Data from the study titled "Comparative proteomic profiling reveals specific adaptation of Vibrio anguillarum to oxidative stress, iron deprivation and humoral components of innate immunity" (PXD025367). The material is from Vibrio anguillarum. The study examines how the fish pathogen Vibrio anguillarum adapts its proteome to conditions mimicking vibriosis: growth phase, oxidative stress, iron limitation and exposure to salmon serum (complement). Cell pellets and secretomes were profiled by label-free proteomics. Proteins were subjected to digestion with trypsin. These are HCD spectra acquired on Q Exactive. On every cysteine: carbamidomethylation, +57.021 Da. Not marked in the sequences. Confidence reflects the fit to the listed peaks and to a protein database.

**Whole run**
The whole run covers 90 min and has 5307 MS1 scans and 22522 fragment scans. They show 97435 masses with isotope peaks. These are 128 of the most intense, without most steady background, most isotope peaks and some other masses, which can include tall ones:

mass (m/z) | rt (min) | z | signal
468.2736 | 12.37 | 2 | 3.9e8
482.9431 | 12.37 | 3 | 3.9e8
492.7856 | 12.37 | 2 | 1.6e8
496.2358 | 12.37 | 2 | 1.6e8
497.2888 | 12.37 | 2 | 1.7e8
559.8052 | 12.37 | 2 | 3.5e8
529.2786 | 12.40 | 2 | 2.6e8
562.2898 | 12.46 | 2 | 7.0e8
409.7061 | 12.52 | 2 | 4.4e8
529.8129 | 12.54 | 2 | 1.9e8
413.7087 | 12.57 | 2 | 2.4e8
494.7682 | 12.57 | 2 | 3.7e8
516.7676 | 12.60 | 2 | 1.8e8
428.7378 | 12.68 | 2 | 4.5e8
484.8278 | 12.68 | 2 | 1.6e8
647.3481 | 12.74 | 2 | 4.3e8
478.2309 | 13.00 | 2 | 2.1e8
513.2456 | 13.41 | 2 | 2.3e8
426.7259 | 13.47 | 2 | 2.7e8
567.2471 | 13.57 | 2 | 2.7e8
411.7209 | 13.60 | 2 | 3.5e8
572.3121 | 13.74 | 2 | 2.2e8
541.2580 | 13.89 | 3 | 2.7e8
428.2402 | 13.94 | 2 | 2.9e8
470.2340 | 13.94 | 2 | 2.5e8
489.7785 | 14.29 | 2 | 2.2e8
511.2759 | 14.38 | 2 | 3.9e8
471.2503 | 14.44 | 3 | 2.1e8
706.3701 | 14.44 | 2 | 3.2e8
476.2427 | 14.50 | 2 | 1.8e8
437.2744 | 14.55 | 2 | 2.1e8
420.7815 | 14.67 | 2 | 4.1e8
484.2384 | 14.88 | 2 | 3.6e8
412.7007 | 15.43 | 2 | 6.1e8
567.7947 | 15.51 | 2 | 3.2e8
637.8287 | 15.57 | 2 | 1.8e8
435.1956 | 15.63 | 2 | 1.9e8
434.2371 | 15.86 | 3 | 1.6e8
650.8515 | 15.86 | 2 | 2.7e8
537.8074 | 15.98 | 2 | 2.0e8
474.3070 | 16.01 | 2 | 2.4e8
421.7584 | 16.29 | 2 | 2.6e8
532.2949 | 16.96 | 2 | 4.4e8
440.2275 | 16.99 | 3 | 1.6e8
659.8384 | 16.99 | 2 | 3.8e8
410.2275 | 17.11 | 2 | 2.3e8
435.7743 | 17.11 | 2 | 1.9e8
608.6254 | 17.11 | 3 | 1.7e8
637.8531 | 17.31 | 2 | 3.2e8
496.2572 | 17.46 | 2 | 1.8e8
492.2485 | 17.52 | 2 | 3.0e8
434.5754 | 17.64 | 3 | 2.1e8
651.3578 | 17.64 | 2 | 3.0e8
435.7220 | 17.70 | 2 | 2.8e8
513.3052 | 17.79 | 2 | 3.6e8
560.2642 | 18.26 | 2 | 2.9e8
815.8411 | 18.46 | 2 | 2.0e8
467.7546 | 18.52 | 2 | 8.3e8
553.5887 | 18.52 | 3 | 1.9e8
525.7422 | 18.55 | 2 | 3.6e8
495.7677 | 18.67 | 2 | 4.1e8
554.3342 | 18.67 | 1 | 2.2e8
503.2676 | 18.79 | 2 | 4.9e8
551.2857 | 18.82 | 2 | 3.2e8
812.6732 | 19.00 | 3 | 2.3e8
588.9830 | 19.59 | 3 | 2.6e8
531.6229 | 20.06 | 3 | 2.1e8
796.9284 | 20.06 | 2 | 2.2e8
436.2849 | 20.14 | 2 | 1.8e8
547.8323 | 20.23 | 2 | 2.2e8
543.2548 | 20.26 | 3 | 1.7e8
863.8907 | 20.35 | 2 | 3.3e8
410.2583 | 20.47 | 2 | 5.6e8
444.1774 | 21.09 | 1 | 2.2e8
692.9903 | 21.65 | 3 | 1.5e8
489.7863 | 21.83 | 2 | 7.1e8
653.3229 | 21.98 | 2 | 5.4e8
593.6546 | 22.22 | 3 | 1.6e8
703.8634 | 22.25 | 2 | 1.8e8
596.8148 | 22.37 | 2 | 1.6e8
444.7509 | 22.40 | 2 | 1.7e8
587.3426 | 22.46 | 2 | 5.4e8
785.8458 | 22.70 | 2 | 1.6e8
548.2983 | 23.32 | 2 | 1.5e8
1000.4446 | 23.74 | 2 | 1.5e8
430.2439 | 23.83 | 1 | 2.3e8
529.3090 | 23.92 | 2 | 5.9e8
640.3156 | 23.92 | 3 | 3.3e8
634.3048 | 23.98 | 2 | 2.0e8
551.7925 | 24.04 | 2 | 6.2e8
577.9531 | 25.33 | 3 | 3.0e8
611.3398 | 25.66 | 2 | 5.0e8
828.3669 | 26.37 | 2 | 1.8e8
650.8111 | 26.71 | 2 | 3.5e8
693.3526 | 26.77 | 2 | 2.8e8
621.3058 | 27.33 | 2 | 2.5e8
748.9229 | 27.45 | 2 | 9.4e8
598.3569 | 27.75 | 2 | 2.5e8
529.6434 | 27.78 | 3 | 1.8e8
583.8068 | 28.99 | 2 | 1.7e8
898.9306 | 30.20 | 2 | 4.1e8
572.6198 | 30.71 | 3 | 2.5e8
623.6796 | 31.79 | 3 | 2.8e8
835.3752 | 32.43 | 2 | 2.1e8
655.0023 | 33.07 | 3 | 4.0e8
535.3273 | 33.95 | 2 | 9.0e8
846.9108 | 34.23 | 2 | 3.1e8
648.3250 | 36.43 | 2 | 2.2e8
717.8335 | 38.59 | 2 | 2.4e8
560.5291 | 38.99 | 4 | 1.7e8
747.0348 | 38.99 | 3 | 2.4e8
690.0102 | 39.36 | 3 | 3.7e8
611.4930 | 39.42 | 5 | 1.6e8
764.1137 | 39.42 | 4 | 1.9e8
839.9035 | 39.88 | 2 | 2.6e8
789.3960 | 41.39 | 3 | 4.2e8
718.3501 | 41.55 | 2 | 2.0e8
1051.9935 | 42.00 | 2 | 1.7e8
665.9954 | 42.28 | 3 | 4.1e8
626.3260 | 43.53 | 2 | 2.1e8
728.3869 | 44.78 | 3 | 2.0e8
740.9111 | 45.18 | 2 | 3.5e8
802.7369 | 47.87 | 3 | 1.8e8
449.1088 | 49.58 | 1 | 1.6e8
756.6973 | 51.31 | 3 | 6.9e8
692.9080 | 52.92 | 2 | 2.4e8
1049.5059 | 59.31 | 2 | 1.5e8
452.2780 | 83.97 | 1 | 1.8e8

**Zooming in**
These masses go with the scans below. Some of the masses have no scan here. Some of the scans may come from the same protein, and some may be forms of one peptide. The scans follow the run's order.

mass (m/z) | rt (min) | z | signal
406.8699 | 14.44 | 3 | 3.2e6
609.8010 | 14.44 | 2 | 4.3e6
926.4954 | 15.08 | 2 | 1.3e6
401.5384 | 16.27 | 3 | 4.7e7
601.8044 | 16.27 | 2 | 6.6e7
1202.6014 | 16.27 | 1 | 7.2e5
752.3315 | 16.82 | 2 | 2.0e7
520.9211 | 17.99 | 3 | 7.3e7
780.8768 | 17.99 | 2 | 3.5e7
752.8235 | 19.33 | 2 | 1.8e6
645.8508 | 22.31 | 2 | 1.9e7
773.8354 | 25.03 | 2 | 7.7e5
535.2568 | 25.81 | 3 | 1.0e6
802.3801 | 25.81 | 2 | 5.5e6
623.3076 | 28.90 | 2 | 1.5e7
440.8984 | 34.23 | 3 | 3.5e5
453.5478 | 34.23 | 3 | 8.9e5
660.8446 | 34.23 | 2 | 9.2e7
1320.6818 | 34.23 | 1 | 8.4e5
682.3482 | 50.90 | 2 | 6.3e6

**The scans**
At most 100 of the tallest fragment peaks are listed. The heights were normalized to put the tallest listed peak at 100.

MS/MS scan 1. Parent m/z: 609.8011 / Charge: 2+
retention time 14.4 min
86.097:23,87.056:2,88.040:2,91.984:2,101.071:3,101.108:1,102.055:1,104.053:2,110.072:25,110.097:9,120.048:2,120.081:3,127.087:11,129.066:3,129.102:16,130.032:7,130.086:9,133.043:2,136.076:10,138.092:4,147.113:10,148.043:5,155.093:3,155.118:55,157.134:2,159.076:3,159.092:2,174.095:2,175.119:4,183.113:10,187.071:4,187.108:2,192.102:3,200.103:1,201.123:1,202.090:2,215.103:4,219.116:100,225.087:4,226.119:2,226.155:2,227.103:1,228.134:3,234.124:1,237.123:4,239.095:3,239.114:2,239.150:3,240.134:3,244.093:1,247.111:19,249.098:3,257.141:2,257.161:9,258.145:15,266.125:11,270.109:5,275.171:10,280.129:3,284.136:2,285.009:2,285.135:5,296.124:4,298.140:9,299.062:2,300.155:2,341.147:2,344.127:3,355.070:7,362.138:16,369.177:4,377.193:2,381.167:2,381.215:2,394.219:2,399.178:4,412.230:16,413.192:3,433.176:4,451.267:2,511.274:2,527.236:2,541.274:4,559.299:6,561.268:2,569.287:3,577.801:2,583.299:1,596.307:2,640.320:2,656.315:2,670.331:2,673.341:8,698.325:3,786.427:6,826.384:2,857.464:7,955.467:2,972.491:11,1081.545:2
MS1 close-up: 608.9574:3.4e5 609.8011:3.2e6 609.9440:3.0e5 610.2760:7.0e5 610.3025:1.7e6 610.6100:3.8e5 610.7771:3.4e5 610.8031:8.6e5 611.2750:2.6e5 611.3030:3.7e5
Sequence: M(ox)VDALNFHQK
Posterior probability: 99%
From: Thioredoxin peroxidase (DYL72_11195, A0A191W1Y9)
Assigned peaks:
147.11	y1
275.17	y2
412.23	y3
559.30	y4
673.34	y5
786.43	y6
857.46	y7
972.49	y8
247.11	b2
362.14	b3
433.18	b4
129.10	y1-H2O
130.09	y1-NH3
257.16	y2-H2O
258.15	y2-NH3
394.22	y3-H2O
656.32	y5-NH3
955.47	y8-NH3
183.11	b2-CH4SO
298.14	b3-CH4SO
344.13	b3-H2O
369.18	b4-CH4SO
596.31	b6-CH4SO
120.05	a1
219.12	a2
577.80	precursor-CH4SO(2+)
159.08	internal-DA-CO
187.07	internal-DA
187.11	internal-VD-CO
215.10	internal-VD
228.13	internal-LN
257.14	internal-FH-CO
266.13	internal-HQ
285.14	internal-FH
300.16	internal-DAL
399.18	internal-NFH
413.19	internal-FHQ
527.24	internal-NFHQ
86.10	immonium L/I
87.06	immonium N
88.04	immonium D
101.07	immonium Q
101.11	immonium K
104.05	immonium M
110.07	immonium H
120.08	immonium F

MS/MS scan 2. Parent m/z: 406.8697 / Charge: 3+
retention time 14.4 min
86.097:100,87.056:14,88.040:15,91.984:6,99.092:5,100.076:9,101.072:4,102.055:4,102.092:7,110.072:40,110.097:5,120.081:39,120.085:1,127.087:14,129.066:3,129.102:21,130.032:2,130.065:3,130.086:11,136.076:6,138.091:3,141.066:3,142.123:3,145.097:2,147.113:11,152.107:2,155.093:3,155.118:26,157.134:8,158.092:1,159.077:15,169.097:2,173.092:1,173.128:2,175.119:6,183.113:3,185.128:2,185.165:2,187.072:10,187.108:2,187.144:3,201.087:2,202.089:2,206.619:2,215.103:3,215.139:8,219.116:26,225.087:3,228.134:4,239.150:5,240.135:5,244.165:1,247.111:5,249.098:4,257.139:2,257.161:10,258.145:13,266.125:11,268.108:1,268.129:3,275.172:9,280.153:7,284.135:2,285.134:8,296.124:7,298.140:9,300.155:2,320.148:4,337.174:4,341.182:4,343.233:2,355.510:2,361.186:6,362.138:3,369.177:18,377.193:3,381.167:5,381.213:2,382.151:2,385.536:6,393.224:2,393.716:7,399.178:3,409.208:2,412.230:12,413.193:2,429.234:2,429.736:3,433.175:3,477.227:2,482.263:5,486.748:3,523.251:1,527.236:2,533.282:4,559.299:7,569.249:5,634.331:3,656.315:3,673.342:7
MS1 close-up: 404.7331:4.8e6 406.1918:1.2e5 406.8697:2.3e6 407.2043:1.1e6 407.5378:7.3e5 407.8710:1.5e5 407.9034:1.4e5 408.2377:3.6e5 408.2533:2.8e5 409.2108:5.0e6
The same neutral mass as scan 1, in a different charge state and at about the same time. The peaks in common include scan 1's b2, b3, b4, y1, y2, y3, y4 and y5.
Sequence: M(ox)VDALNFHQK
Posterior probability: 99%
From: Thioredoxin peroxidase (DYL72_11195, A0A191W1Y9)
Assigned peaks:
147.11	y1
275.17	y2
138.09	y2(2+)
412.23	y3
206.62	y3(2+)
559.30	y4
280.15	y4(2+)
673.34	y5
337.17	y5(2+)
393.72	y6(2+)
429.23	y7(2+)
486.75	y8(2+)
247.11	b2
362.14	b3
433.18	b4
129.10	y1-H2O
130.09	y1-NH3
257.16	y2-H2O
258.15	y2-NH3
656.32	y5-NH3
183.11	b2-CH4SO
298.14	b3-CH4SO
369.18	b4-CH4SO
482.26	b5-CH4SO
219.12	a2
385.54	precursor-CH4SO(3+)
157.13	internal-AL-CO
159.08	internal-DA-CO
185.13	internal-AL
187.07	internal-DA
187.11	internal-VD-CO
215.10	internal-VD
228.13	internal-LN
257.14	internal-FH-CO
266.13	internal-HQ
285.13	internal-FH
300.16	internal-DAL
399.18	internal-NFH
413.19	internal-FHQ
527.24	internal-NFHQ
86.10	immonium L/I
87.06	immonium N
88.04	immonium D
101.07	immonium Q
110.07	immonium H
120.08	immonium F

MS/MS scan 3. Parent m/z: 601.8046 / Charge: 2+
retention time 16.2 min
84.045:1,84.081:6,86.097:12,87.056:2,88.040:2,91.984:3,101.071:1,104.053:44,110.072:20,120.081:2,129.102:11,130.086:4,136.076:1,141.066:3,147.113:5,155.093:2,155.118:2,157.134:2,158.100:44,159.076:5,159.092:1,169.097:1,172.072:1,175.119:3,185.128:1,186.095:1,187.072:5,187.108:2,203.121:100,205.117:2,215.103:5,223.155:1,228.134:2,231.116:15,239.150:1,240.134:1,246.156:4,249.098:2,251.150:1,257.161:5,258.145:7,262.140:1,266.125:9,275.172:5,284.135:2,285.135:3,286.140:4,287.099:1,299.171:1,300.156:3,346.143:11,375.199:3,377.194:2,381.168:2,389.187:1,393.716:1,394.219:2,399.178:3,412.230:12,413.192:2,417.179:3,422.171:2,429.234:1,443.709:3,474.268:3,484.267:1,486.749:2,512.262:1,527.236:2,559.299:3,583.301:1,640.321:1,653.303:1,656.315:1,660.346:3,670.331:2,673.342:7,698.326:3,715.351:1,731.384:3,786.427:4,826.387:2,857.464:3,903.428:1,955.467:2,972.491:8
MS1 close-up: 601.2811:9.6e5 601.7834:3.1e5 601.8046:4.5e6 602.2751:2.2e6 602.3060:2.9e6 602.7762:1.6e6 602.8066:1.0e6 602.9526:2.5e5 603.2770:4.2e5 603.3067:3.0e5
Relative to scan 2, the neutral mass is about 15.99 Da lighter. Recurring here: that scan's y1, y2, y3, y4, y5, y6(2+), y7(2+) and y8(2+). Shifted by that mass: scan 2's b2 to 231.12, b3 to 346.14, b4 to 417.18.
Sequence: MVDALNFHQK
Posterior probability: 99%
From: Thioredoxin peroxidase (DYL72_11195, A0A191W1Y9)
Assigned peaks:
147.11	y1
275.17	y2
412.23	y3
559.30	y4
673.34	y5
786.43	y6
393.72	y6(2+)
857.46	y7
429.23	y7(2+)
972.49	y8
486.75	y8(2+)
231.12	b2
346.14	b3
417.18	b4
129.10	y1-H2O
130.09	y1-NH3
257.16	y2-H2O
258.15	y2-NH3
394.22	y3-H2O
656.32	y5-NH3
955.47	y8-NH3
203.12	a2
389.19	a4
157.13	internal-AL-CO
159.08	internal-DA-CO
185.13	internal-AL
187.07	internal-DA
187.11	internal-VD-CO
215.10	internal-VD
228.13	internal-LN
266.13	internal-HQ
285.14	internal-FH
286.14	internal-VDA
299.17	internal-ALN
300.16	internal-DAL
399.18	internal-NFH
413.19	internal-FHQ
512.26	internal-LNFH
527.24	internal-NFHQ
84.05	immonium Q-NH3
84.08	immonium K-NH3
86.10	immonium L/I
87.06	immonium N
88.04	immonium D
101.07	immonium Q
104.05	immonium M
110.07	immonium H
120.08	immonium F

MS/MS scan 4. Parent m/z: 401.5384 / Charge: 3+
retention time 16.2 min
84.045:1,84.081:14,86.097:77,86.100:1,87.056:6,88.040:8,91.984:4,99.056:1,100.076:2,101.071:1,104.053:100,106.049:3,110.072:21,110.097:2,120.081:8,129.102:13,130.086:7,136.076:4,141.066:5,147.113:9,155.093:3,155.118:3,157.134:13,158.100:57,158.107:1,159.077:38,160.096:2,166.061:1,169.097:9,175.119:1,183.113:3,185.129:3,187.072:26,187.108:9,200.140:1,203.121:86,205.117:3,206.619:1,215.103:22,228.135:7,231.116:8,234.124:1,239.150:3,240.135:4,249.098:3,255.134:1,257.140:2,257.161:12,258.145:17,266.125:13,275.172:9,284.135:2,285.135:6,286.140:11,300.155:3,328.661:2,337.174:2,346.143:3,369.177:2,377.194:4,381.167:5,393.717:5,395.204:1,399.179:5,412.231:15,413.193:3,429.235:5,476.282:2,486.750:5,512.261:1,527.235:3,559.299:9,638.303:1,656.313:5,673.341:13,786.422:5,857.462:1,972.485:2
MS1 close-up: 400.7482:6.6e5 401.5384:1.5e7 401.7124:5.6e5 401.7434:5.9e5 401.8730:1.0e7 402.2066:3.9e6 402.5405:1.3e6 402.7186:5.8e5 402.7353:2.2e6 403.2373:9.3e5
Same neutral mass as scan 3, in a different charge state and at about the same time. Recurring here: that scan's y4, y5, y6, y6(2+), y7, y7(2+), y8 and y8(2+).
Sequence: MVDALNFHQK
Posterior probability: 99%
From: Thioredoxin peroxidase (DYL72_11195, A0A191W1Y9)
Assigned peaks:
147.11	y1
275.17	y2
412.23	y3
206.62	y3(2+)
559.30	y4
673.34	y5
337.17	y5(2+)
786.42	y6
393.72	y6(2+)
857.46	y7
429.24	y7(2+)
972.49	y8
486.75	y8(2+)
231.12	b2
346.14	b3
129.10	y1-H2O
130.09	y1-NH3
257.16	y2-H2O
258.15	y2-NH3
395.20	y3-NH3
656.31	y5-NH3
328.66	y5-NH3(2+)
203.12	a2
157.13	internal-AL-CO
159.08	internal-DA-CO
185.13	internal-AL
187.07	internal-DA
187.11	internal-VD-CO
200.14	internal-LN-CO
215.10	internal-VD
228.14	internal-LN
257.14	internal-FH-CO
266.13	internal-HQ
285.14	internal-FH
286.14	internal-VDA
300.16	internal-DAL
399.18	internal-NFH
413.19	internal-FHQ
512.26	internal-LNFH
527.24	internal-NFHQ
84.05	immonium Q-NH3
84.08	immonium K-NH3
86.10	immonium L/I
87.06	immonium N
88.04	immonium D
101.07	immonium Q
104.05	immonium M
110.07	immonium H
120.08	immonium F

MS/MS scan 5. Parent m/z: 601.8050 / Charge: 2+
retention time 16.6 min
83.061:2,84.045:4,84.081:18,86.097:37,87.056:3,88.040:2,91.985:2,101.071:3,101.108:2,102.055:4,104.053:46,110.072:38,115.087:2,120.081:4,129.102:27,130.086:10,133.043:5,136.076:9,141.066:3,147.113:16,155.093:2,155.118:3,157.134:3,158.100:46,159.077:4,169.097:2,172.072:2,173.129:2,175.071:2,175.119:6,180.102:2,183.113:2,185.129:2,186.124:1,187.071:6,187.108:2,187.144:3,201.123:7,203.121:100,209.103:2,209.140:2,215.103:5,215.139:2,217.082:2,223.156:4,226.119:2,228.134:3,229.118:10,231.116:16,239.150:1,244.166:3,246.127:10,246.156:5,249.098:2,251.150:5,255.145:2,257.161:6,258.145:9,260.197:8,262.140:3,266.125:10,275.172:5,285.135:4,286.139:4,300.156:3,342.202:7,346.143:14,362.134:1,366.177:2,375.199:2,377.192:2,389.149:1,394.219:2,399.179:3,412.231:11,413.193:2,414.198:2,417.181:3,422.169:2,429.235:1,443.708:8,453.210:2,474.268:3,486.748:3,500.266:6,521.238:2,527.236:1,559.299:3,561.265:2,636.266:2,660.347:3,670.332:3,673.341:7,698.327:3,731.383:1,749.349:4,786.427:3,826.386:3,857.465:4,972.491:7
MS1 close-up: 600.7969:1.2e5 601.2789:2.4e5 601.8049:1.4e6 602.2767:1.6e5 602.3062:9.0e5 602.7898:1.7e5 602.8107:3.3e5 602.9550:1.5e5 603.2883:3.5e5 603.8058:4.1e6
Same precursor as scan 3 and at about the same time. Shared peaks include that scan's y3, y4, y5, y6, y7, y7(2+), y8 and y8(2+).
Sequence: MVDALNFHQK
Posterior probability: 99%
From: Thioredoxin peroxidase (DYL72_11195, A0A191W1Y9)
Assigned peaks:
147.11	y1
275.17	y2
412.23	y3
559.30	y4
673.34	y5
786.43	y6
857.47	y7
429.24	y7(2+)
972.49	y8
486.75	y8(2+)
231.12	b2
346.14	b3
417.18	b4
129.10	y1-H2O
130.09	y1-NH3
257.16	y2-H2O
258.15	y2-NH3
394.22	y3-H2O
203.12	a2
157.13	internal-AL-CO
159.08	internal-DA-CO
185.13	internal-AL
187.07	internal-DA
187.11	internal-VD-CO
215.10	internal-VD
228.13	internal-LN
266.13	internal-HQ
285.14	internal-FH
286.14	internal-VDA
300.16	internal-DAL
399.18	internal-NFH
413.19	internal-FHQ
414.20	internal-DALN
527.24	internal-NFHQ
84.05	immonium Q-NH3
84.08	immonium K-NH3
86.10	immonium L/I
87.06	immonium N
88.04	immonium D
101.07	immonium Q
101.11	immonium K
104.05	immonium M
110.07	immonium H
120.08	immonium F
Probably co-isolated: DSIHLDVCDK (2+), giving y2 262.14, y3 422.17, b4 453.21, y4 521.24, y5 636.27, y6 749.35

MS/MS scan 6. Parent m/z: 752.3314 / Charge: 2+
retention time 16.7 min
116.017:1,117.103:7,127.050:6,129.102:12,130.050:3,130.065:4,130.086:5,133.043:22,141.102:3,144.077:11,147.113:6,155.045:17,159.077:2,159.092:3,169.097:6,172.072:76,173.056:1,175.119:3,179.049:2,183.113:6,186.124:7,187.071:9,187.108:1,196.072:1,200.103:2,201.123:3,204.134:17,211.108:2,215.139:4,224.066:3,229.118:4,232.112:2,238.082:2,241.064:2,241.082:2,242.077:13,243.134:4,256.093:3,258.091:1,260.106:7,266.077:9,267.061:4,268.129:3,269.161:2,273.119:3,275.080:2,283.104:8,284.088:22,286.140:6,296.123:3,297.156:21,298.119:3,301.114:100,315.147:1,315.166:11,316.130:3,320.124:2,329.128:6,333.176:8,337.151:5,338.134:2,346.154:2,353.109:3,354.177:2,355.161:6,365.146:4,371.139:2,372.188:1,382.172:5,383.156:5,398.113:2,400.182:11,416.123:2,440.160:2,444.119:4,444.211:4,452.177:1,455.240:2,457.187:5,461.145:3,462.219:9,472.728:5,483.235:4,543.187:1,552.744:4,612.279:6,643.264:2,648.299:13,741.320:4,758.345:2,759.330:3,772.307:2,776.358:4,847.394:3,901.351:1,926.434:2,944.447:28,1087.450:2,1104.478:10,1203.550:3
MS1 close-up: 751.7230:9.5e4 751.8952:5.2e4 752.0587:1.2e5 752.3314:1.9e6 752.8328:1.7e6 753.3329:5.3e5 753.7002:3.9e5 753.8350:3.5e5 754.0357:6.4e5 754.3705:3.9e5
Sequence: NGEVCPAQWEEGK
Posterior probability: 99%
From: Thioredoxin peroxidase (DYL72_11195, A0A191W1Y9)
Assigned peaks:
147.11	y1
204.13	y2
333.18	y3
462.22	y4
648.30	y5
776.36	y6
847.39	y7
944.45	y8
472.73	y8(2+)
1104.48	y9
552.74	y9(2+)
1203.55	y10
172.07	b2
301.11	b3
400.18	b4
129.10	y1-H2O
130.09	y1-NH3
186.12	y2-H2O
187.11	y2-NH3
315.17	y3-H2O
444.21	y4-H2O
758.35	y6-H2O
759.33	y6-NH3
926.43	y8-H2O
1087.45	y9-NH3
155.05	b2-NH3
283.10	b3-H2O
284.09	b3-NH3
382.17	b4-H2O
383.16	b4-NH3
543.19	b5-NH3
144.08	a2
273.12	a3
372.19	a4
141.10	internal-PA-CO
159.08	internal-GE-CO
169.10	internal-PA
187.07	internal-GE
200.10	internal-AQ
201.12	internal-EV-CO
211.11	internal-EV-H2O
229.12	internal-EV
232.11	internal-VC-CO
258.09	internal-CP
260.11	internal-VC
268.13	internal-GEV-H2O
286.14	internal-GEV
297.16	internal-PAQ
298.12	internal-WE-H2O
315.15	internal-QW
316.13	internal-WE
329.13	internal-CPA
457.19	internal-CPAQ
483.24	internal-PAQW
612.28	internal-PAQWE
741.32	internal-PAQWEE
133.04	immonium C(cam)
159.09	immonium W

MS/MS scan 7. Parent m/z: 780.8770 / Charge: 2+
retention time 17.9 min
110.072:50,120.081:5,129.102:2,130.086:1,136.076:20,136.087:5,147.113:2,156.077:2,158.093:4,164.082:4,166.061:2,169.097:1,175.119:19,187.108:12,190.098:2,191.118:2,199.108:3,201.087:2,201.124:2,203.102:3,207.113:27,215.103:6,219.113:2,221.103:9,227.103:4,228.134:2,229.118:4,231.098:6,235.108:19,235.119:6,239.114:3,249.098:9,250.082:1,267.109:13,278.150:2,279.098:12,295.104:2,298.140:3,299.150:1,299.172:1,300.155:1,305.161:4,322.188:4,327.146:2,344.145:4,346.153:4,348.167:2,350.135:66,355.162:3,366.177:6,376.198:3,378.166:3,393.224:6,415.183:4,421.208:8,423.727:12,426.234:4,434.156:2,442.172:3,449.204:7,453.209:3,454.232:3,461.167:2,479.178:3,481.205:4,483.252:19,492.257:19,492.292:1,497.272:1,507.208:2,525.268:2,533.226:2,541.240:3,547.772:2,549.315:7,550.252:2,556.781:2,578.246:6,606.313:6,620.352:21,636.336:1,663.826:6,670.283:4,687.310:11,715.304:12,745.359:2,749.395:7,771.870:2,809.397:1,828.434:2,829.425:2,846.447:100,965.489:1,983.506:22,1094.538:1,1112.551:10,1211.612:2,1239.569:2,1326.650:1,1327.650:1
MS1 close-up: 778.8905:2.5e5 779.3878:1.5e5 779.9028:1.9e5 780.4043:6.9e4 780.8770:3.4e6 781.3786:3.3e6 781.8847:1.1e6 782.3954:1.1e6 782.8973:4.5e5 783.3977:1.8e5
Sequence: AYDVEHPEAGVAFR
Posterior probability: 99%
From: Thioredoxin peroxidase (DYL72_11195, A0A191W1Y9)
Assigned peaks:
175.12	y1
322.19	y2
393.22	y3
492.29	y4
549.32	y5
620.35	y6
749.40	y7
846.45	y8
423.73	y8(2+)
983.51	y9
492.26	y9(2+)
1112.55	y10
556.78	y10(2+)
1211.61	y11
606.31	y11(2+)
1326.65	y12
663.83	y12(2+)
745.36	y13(2+)
235.11	b2
350.14	b3
449.20	b4
578.25	b5
715.30	b6
1239.57	b12
158.09	y1-NH3
305.16	y2-NH3
376.20	y3-NH3
828.43	y8-H2O
829.43	y8-NH3
965.49	y9-H2O
483.25	y9-H2O(2+)
1094.54	y10-H2O
547.77	y10-H2O(2+)
207.11	a2
421.21	a4
550.25	a5
687.31	a6
771.87	precursor-H2O(2+)
187.11	internal-DV-CO
191.12	internal-AF-CO
199.11	internal-PE-CO
201.09	internal-EA
201.12	internal-VE-CO
215.10	internal-DV
219.11	internal-AF
227.10	internal-PE
228.13	internal-AGV
229.12	internal-VE
235.12	internal-HP
239.11	internal-EH-CO
249.10	internal-EH-H2O
267.11	internal-EH
279.10	internal-YD
298.14	internal-PEA
299.17	internal-AGVA
344.15	internal-DVE
348.17	internal-VEH-H2O
355.16	internal-PEAG
366.18	internal-VEH
378.17	internal-YDV
454.23	internal-PEAGV
481.21	internal-DVEH
507.21	internal-YDVE
525.27	internal-PEAGVA
110.07	immonium H
120.08	immonium F
136.08	immonium Y
1327.65	y12+i

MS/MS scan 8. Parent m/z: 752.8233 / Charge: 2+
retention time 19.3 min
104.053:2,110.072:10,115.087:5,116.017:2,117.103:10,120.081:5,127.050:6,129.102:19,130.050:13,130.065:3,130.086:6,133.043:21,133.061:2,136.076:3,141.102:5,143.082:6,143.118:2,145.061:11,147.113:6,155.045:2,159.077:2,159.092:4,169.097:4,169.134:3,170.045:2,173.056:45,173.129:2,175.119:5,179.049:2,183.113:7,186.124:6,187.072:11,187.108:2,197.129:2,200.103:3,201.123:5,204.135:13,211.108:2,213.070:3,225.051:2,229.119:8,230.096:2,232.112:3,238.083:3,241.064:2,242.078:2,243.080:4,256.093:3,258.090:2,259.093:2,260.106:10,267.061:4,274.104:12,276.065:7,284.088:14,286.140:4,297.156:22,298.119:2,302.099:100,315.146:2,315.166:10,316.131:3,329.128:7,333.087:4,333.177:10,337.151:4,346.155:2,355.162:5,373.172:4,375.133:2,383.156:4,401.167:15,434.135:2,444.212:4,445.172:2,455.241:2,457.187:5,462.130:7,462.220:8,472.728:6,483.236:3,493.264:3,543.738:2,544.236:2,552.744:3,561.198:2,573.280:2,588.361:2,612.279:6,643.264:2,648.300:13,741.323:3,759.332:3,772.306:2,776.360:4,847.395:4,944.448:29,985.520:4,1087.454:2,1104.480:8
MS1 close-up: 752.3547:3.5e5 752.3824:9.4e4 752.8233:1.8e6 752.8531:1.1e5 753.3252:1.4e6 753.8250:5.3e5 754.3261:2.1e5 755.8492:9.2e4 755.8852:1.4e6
Against scan 6, the neutral mass is about 0.98 Da heavier. Shared peaks include scan 6's y4, y5, y6, y7, y8, y8(2+), y9 and y9(2+). Shifted by that mass: that scan's b2 to 173.06, b3 to 302.10, b4 to 401.17.
Sequence: N(deam)GEVCPAQWEEGK
Posterior probability: 99%
From: Thioredoxin peroxidase (DYL72_11195, A0A191W1Y9)
Assigned peaks:
147.11	y1
204.14	y2
333.18	y3
462.22	y4
648.30	y5
776.36	y6
847.40	y7
944.45	y8
472.73	y8(2+)
1104.48	y9
552.74	y9(2+)
173.06	b2
302.10	b3
401.17	b4
561.20	b5
129.10	y1-H2O
130.09	y1-NH3
186.12	y2-H2O
187.11	y2-NH3
315.17	y3-H2O
444.21	y4-H2O
759.33	y6-NH3
1087.45	y9-NH3
543.74	y9-H2O(2+)
155.05	b2-H2O
284.09	b3-H2O
383.16	b4-H2O
145.06	a2
274.10	a3
373.17	a4
141.10	internal-PA-CO
159.08	internal-GE-CO
169.10	internal-PA
187.07	internal-GE
200.10	internal-AQ
201.12	internal-EV-CO
211.11	internal-EV-H2O
229.12	internal-EV
230.10	internal-CP-CO
232.11	internal-VC-CO
258.09	internal-CP
259.09	internal-EE
260.11	internal-VC
286.14	internal-GEV
297.16	internal-PAQ
298.12	internal-WE-H2O
315.15	internal-QW
316.13	internal-WE
329.13	internal-CPA
445.17	internal-WEE
457.19	internal-CPAQ
483.24	internal-PAQW
612.28	internal-PAQWE
741.32	internal-PAQWEE
133.04	immonium C(cam)
159.09	immonium W
544.24	y9-H2O(2+)+i

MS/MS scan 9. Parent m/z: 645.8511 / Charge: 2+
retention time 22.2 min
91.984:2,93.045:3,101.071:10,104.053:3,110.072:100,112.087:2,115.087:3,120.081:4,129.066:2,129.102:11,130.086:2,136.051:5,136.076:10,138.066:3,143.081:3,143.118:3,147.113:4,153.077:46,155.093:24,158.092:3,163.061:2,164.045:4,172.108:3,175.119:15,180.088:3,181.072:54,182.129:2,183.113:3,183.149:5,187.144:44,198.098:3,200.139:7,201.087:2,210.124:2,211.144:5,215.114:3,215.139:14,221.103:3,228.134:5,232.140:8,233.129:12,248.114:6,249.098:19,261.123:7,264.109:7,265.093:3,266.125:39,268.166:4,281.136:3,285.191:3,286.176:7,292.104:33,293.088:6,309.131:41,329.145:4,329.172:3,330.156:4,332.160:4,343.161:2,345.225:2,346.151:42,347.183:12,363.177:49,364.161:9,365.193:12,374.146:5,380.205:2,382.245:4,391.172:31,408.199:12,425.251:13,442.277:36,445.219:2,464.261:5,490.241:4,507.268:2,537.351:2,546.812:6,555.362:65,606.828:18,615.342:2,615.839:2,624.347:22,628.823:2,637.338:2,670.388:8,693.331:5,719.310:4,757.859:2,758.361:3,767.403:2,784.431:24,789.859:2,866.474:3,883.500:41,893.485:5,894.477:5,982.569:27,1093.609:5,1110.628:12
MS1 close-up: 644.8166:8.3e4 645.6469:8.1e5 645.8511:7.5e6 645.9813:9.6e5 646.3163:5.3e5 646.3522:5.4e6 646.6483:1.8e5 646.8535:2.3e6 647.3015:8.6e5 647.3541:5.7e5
Sequence: (carb)-HQVVNDLPLGR
Posterior probability: 90%
From: Thioredoxin peroxidase (DYL72_11195, A0A191W1Y9)
Assigned peaks:
175.12	y1
232.14	y2
345.23	y3
442.28	y4
555.36	y5
670.39	y6
784.43	y7
883.50	y8
982.57	y9
1110.63	y10
181.07	b1
309.13	b2
408.20	b3
507.27	b4
158.09	y1-NH3
215.11	y2-NH3
425.25	y4-NH3
767.40	y7-NH3
866.47	y8-NH3
1093.61	y10-NH3
546.81	y10-H2O(2+)
292.10	b2-NH3
391.17	b3-NH3
490.24	b4-NH3
719.31	b6-NH3
153.08	a1
281.14	a2
380.21	a3
637.34	precursor-NH3(2+)
183.15	internal-LP-CO
200.14	internal-QV-CO
211.14	internal-LP
228.13	internal-QV
268.17	internal-PLG
329.15	internal-VND
343.16	internal-NDL
101.07	immonium Q
110.07	immonium H
112.09	immonium R-NH3

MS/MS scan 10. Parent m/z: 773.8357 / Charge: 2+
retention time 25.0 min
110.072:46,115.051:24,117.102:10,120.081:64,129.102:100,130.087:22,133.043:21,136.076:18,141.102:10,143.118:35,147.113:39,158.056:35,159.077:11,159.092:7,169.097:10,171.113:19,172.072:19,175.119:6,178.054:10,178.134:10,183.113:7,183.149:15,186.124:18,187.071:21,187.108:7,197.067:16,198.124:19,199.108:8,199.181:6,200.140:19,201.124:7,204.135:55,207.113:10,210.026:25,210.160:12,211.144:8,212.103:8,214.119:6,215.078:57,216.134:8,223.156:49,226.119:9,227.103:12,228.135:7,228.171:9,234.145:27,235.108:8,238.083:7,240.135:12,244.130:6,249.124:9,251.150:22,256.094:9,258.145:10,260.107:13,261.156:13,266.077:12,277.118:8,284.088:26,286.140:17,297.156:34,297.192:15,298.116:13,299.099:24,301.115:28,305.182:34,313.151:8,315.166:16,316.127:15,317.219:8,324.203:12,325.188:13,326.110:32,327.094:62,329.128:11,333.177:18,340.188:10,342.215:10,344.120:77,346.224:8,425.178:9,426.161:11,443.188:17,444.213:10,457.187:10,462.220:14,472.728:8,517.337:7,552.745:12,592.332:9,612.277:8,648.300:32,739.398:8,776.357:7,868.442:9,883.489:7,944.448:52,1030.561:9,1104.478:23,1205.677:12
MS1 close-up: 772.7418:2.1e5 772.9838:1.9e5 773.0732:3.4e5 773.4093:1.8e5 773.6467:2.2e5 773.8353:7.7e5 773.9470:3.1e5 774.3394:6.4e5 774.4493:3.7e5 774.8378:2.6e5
Relative to scan 6, the neutral mass is about 43.01 Da heavier. Recurring here: scan 6's y3, y4, y5, y6, y8, y8(2+), y9 and y9(2+). Shifted by that mass: that scan's b2 to 215.08, b3 to 344.12, b4 to 443.19.
Sequence: (carb)-NGEVCPAQWEEGK
Posterior probability: 65%
From: Thioredoxin peroxidase (DYL72_11195, A0A191W1Y9), if the peptide is right
Assigned peaks:
147.11	y1
204.14	y2
333.18	y3
462.22	y4
648.30	y5
776.36	y6
944.45	y8
472.73	y8(2+)
1104.48	y9
552.75	y9(2+)
158.06	b1
215.08	b2
344.12	b3
443.19	b4
129.10	y1-H2O
130.09	y1-NH3
186.12	y2-H2O
187.11	y2-NH3
315.17	y3-H2O
444.21	y4-H2O
197.07	b2-H2O
326.11	b3-H2O
327.09	b3-NH3
425.18	b4-H2O
426.16	b4-NH3
316.13	a3
286.14	internal-GEV
297.16	internal-PAQ
329.13	internal-CPA
457.19	internal-CPAQ
612.28	internal-PAQWE
133.04	immonium C(cam)
159.09	immonium W

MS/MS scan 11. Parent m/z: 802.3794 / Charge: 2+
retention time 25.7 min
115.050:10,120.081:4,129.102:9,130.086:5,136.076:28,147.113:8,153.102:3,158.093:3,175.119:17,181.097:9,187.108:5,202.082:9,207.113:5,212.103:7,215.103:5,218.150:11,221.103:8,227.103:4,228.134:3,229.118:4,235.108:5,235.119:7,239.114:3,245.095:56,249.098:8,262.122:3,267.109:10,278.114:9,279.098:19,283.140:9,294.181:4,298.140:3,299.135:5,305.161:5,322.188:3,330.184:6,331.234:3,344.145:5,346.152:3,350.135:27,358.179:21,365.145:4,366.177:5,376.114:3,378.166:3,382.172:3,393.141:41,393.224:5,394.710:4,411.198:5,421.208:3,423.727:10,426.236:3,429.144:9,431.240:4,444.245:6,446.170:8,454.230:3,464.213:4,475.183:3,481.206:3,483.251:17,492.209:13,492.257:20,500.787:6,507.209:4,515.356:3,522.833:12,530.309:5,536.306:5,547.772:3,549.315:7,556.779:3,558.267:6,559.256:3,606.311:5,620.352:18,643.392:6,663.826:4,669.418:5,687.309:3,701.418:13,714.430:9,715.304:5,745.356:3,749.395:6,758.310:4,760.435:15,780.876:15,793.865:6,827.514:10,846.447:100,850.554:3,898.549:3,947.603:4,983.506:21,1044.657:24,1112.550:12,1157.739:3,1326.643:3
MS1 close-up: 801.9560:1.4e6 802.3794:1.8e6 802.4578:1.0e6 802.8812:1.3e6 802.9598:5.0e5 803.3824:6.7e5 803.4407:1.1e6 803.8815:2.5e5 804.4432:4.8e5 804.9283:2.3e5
Relative to scan 7, this peptide measures about 43.00 Da heavier. The peaks in common include scan 7's y9, y9(2+), y10, y10(2+), y11(2+), y12, y12(2+) and y13(2+). Moved by the same mass: scan 7's b2 to 278.11, b3 to 393.14, b4 to 492.21, b6 to 758.31.
Sequence: (carb)-AYDVEHPEAGVAFR
Posterior probability: 90%
From: Thioredoxin peroxidase (DYL72_11195, A0A191W1Y9)
Assigned peaks:
175.12	y1
322.19	y2
393.22	y3
549.32	y5
620.35	y6
749.40	y7
846.45	y8
423.73	y8(2+)
983.51	y9
492.26	y9(2+)
1112.55	y10
556.78	y10(2+)
606.31	y11(2+)
1326.64	y12
663.83	y12(2+)
745.36	y13(2+)
115.05	b1
278.11	b2
393.14	b3
492.21	b4
758.31	b6
158.09	y1-NH3
305.16	y2-NH3
483.25	y9-H2O(2+)
547.77	y10-H2O(2+)
365.15	a3
464.21	a4
793.87	precursor-NH3(2+)
187.11	internal-DV-CO
215.10	internal-DV
227.10	internal-PE
228.13	internal-AGV
229.12	internal-VE
235.12	internal-HP
239.11	internal-EH-CO
249.10	internal-EH-H2O
267.11	internal-EH
279.10	internal-YD
298.14	internal-PEA
344.15	internal-DVE
366.18	internal-VEH
378.17	internal-YDV
454.23	internal-PEAGV
481.21	internal-DVEH
507.21	internal-YDVE
120.08	immonium F
136.08	immonium Y

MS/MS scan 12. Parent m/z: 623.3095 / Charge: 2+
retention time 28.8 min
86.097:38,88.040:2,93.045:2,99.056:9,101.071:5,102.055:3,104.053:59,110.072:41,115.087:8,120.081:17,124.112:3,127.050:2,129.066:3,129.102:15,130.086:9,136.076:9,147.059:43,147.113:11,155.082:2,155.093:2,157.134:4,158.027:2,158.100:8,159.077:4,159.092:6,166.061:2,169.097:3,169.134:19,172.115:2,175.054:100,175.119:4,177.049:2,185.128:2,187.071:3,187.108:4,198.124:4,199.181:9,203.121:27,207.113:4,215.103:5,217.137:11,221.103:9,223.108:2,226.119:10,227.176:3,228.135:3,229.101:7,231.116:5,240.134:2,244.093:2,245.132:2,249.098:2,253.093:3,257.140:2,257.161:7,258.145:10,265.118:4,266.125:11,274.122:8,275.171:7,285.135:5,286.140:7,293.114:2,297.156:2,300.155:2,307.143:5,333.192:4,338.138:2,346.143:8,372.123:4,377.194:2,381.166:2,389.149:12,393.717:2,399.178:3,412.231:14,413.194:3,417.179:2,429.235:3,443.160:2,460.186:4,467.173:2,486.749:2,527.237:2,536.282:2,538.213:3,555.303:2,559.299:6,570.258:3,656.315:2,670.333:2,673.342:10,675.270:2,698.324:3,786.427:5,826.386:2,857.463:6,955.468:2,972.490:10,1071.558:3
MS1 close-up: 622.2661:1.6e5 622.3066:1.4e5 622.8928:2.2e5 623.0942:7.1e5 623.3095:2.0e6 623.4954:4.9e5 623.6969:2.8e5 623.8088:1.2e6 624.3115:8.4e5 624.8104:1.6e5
Compared with scan 5, the neutral mass is about 43.01 Da heavier. Recurring here: that scan's y3, y4, y5, y6, y7, y7(2+), y8 and y8(2+). Shifted by that mass: that scan's b2 to 274.12, b3 to 389.15, b4 to 460.19.
Sequence: (carb)-MVDALNFHQK
Posterior probability: 85%
From: Thioredoxin peroxidase (DYL72_11195, A0A191W1Y9)
Assigned peaks:
147.11	y1
275.17	y2
412.23	y3
559.30	y4
673.34	y5
786.43	y6
393.72	y6(2+)
857.46	y7
429.24	y7(2+)
972.49	y8
486.75	y8(2+)
1071.56	y9
536.28	y9(2+)
175.05	b1
274.12	b2
389.15	b3
460.19	b4
129.10	y1-H2O
130.09	y1-NH3
257.16	y2-H2O
258.15	y2-NH3
656.32	y5-NH3
955.47	y8-NH3
147.06	a1
157.13	internal-AL-CO
159.08	internal-DA-CO
185.13	internal-AL
187.07	internal-DA
187.11	internal-VD-CO
215.10	internal-VD
228.14	internal-LN
257.14	internal-FH-CO
266.13	internal-HQ
285.14	internal-FH
286.14	internal-VDA
300.16	internal-DAL
399.18	internal-NFH
413.19	internal-FHQ
527.24	internal-NFHQ
86.10	immonium L/I
88.04	immonium D
101.07	immonium Q
104.05	immonium M
110.07	immonium H
120.08	immonium F

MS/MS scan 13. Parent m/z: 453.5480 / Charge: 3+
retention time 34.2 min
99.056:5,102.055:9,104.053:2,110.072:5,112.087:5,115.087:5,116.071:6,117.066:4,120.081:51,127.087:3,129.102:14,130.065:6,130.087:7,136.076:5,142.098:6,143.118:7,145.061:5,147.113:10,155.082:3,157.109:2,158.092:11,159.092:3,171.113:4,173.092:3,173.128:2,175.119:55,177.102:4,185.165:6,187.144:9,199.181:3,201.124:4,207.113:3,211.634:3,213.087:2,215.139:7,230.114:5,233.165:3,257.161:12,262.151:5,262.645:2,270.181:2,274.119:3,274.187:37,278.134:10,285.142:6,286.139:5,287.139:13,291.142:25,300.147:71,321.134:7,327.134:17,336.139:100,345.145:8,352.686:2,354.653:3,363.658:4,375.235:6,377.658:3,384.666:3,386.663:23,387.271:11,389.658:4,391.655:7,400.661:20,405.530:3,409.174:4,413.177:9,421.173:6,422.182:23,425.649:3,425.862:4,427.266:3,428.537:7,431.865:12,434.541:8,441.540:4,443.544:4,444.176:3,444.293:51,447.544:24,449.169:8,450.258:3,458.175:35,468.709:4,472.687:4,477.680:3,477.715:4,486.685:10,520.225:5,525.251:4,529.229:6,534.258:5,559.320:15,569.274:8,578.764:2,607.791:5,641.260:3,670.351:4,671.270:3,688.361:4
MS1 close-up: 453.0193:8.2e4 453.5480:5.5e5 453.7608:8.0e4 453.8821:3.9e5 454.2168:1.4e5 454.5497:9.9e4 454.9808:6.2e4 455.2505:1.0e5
Sequence: GSFLIDEDGLVR with a calcium ion in place of two protons (+37.947 Da) (unlocalised)
Posterior probability: 90%
From: Thioredoxin peroxidase (DYL72_11195, A0A191W1Y9)
Assigned peaks:
175.12	y1
274.19	y2
387.27	y3
444.29	y4
559.32	y5
688.36	y6
421.17	y7(2+)
477.72	y8(2+)
534.26	y9(2+)
607.79	y10(2+)
405.53	y10(3+)
434.54	y11(3+)
145.06	b2
671.27	b6
157.11	y1-H2O
158.09	y1-NH3
257.16	y2-NH3
427.27	y4-NH3
670.35	y6-H2O
468.71	y8-H2O(2+)
525.25	y9-H2O(2+)
274.12	b3-H2O
117.07	a2
447.54	precursor-H2O(3+)
270.18	internal-GLV
286.14	internal-DGL
102.06	immonium E
112.09	immonium R-NH3
120.08	immonium F

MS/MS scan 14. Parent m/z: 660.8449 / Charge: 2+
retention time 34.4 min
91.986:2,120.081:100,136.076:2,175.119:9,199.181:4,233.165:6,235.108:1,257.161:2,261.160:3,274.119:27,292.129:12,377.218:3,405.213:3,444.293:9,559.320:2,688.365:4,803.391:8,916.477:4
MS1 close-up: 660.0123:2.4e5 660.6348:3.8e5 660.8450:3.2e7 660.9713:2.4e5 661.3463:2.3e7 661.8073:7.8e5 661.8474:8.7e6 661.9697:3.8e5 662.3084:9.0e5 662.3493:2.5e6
Compared with scan 13, this peptide measures about 37.95 Da lighter. Recurring here: that scan's y1, y4, y5 and y6.
Sequence: GSFLIDEDGLVR
Posterior probability: 99%
From: Thioredoxin peroxidase (DYL72_11195, A0A191W1Y9)
Assigned peaks:
175.12	y1
444.29	y4
559.32	y5
688.37	y6
803.39	y7
916.48	y8
292.13	b3
405.21	b4
257.16	y2-NH3
274.12	b3-H2O
377.22	a4
233.17	internal-FL-CO
235.11	internal-SF
261.16	internal-FL
120.08	immonium F

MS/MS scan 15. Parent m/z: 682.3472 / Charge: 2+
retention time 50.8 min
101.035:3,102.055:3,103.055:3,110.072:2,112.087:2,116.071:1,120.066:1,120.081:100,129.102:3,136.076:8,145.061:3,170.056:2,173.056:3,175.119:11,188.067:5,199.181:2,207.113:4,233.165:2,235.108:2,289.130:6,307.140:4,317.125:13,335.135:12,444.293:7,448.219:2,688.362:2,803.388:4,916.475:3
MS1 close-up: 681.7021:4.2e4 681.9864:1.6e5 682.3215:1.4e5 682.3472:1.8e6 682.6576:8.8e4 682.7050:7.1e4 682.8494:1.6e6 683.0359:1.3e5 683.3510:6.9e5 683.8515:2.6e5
Relative to scan 14, this peptide measures about 43.00 Da heavier. Shared peaks include that scan's y1, y4, y6, y7 and y8. Moved by the same mass: scan 14's b3 to 335.14, b4 to 448.22.
Sequence: (carb)-GSFLIDEDGLVR
Posterior probability: 85%
From: Thioredoxin peroxidase (DYL72_11195, A0A191W1Y9)
Assigned peaks:
175.12	y1
444.29	y4
688.36	y6
803.39	y7
916.48	y8
101.04	b1
188.07	b2
335.14	b3
448.22	b4
170.06	b2-H2O
317.13	b3-H2O
307.14	a3
145.06	internal-DG-CO
173.06	internal-DG
207.11	internal-SF-CO
235.11	internal-SF
102.06	immonium E
112.09	immonium R-NH3
120.08	immonium F

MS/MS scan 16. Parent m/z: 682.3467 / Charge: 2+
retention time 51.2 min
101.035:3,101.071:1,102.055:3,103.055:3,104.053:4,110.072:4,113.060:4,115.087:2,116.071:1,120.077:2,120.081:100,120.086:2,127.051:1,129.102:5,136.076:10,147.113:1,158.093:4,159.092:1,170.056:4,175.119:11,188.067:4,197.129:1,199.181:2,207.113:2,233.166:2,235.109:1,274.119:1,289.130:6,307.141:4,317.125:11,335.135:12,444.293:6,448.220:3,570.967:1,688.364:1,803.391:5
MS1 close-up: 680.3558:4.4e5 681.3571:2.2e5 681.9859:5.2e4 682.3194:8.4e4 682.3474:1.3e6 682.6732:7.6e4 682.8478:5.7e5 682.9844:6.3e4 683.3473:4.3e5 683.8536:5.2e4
The same precursor as scan 15 and at about the same time. The peaks in common include scan 15's b1, b2, b3, b4, y1, y4, y6 and y7.
Sequence: (carb)-GSFLIDEDGLVR
Posterior probability: 85%
From: Thioredoxin peroxidase (DYL72_11195, A0A191W1Y9)
Assigned peaks:
175.12	y1
444.29	y4
688.36	y6
803.39	y7
101.04	b1
188.07	b2
335.14	b3
448.22	b4
158.09	y1-NH3
170.06	b2-H2O
317.13	b3-H2O
307.14	a3
207.11	internal-SF-CO
235.11	internal-SF
102.06	immonium E
120.08	immonium F

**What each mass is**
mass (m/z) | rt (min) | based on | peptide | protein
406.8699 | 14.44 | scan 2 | M(ox)VDALNFHQK | Thioredoxin peroxidase (A0A191W1Y9)
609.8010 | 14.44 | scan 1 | M(ox)VDALNFHQK | Thioredoxin peroxidase (A0A191W1Y9)
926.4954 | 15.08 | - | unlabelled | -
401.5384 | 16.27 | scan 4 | MVDALNFHQK | Thioredoxin peroxidase (A0A191W1Y9)
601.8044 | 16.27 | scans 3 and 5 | MVDALNFHQK | Thioredoxin peroxidase (A0A191W1Y9)
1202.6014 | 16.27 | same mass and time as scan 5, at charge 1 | MVDALNFHQK | Thioredoxin peroxidase (A0A191W1Y9)
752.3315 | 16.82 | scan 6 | NGEVCPAQWEEGK | Thioredoxin peroxidase (A0A191W1Y9)
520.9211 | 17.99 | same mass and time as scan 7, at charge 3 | AYDVEHPEAGVAFR | Thioredoxin peroxidase (A0A191W1Y9)
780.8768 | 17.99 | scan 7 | AYDVEHPEAGVAFR | Thioredoxin peroxidase (A0A191W1Y9)
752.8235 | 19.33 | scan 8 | N(deam)GEVCPAQWEEGK | Thioredoxin peroxidase (A0A191W1Y9)
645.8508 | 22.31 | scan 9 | (carb)-HQVVNDLPLGR | Thioredoxin peroxidase (A0A191W1Y9)
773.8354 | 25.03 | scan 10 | (carb)-NGEVCPAQWEEGK (uncertain) | Thioredoxin peroxidase (A0A191W1Y9), if the peptide is right
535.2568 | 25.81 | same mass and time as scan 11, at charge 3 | (carb)-AYDVEHPEAGVAFR | Thioredoxin peroxidase (A0A191W1Y9)
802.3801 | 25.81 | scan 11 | (carb)-AYDVEHPEAGVAFR | Thioredoxin peroxidase (A0A191W1Y9)
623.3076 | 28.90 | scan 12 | (carb)-MVDALNFHQK | Thioredoxin peroxidase (A0A191W1Y9)
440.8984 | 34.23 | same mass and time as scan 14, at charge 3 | GSFLIDEDGLVR | Thioredoxin peroxidase (A0A191W1Y9)
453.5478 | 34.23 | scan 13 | GSFLIDEDGLVR with a calcium ion in place of two protons (+37.947 Da); the site is not settled | Thioredoxin peroxidase (A0A191W1Y9)
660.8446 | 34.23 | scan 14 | GSFLIDEDGLVR | Thioredoxin peroxidase (A0A191W1Y9)
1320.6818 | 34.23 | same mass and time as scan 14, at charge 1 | GSFLIDEDGLVR | Thioredoxin peroxidase (A0A191W1Y9)
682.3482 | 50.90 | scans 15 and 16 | (carb)-GSFLIDEDGLVR | Thioredoxin peroxidase (A0A191W1Y9)

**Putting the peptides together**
- Scans 1, 2, 3, 4, 5, 6, 7, 8, 9, 11, 12, 13, 14, 15 and 16: 5 peptides of Thioredoxin peroxidase (DYL72_11195, A0A191W1Y9). These scans cover residues 113-149 and 157-179 of its 203 residues. Scan 10 may belong here too.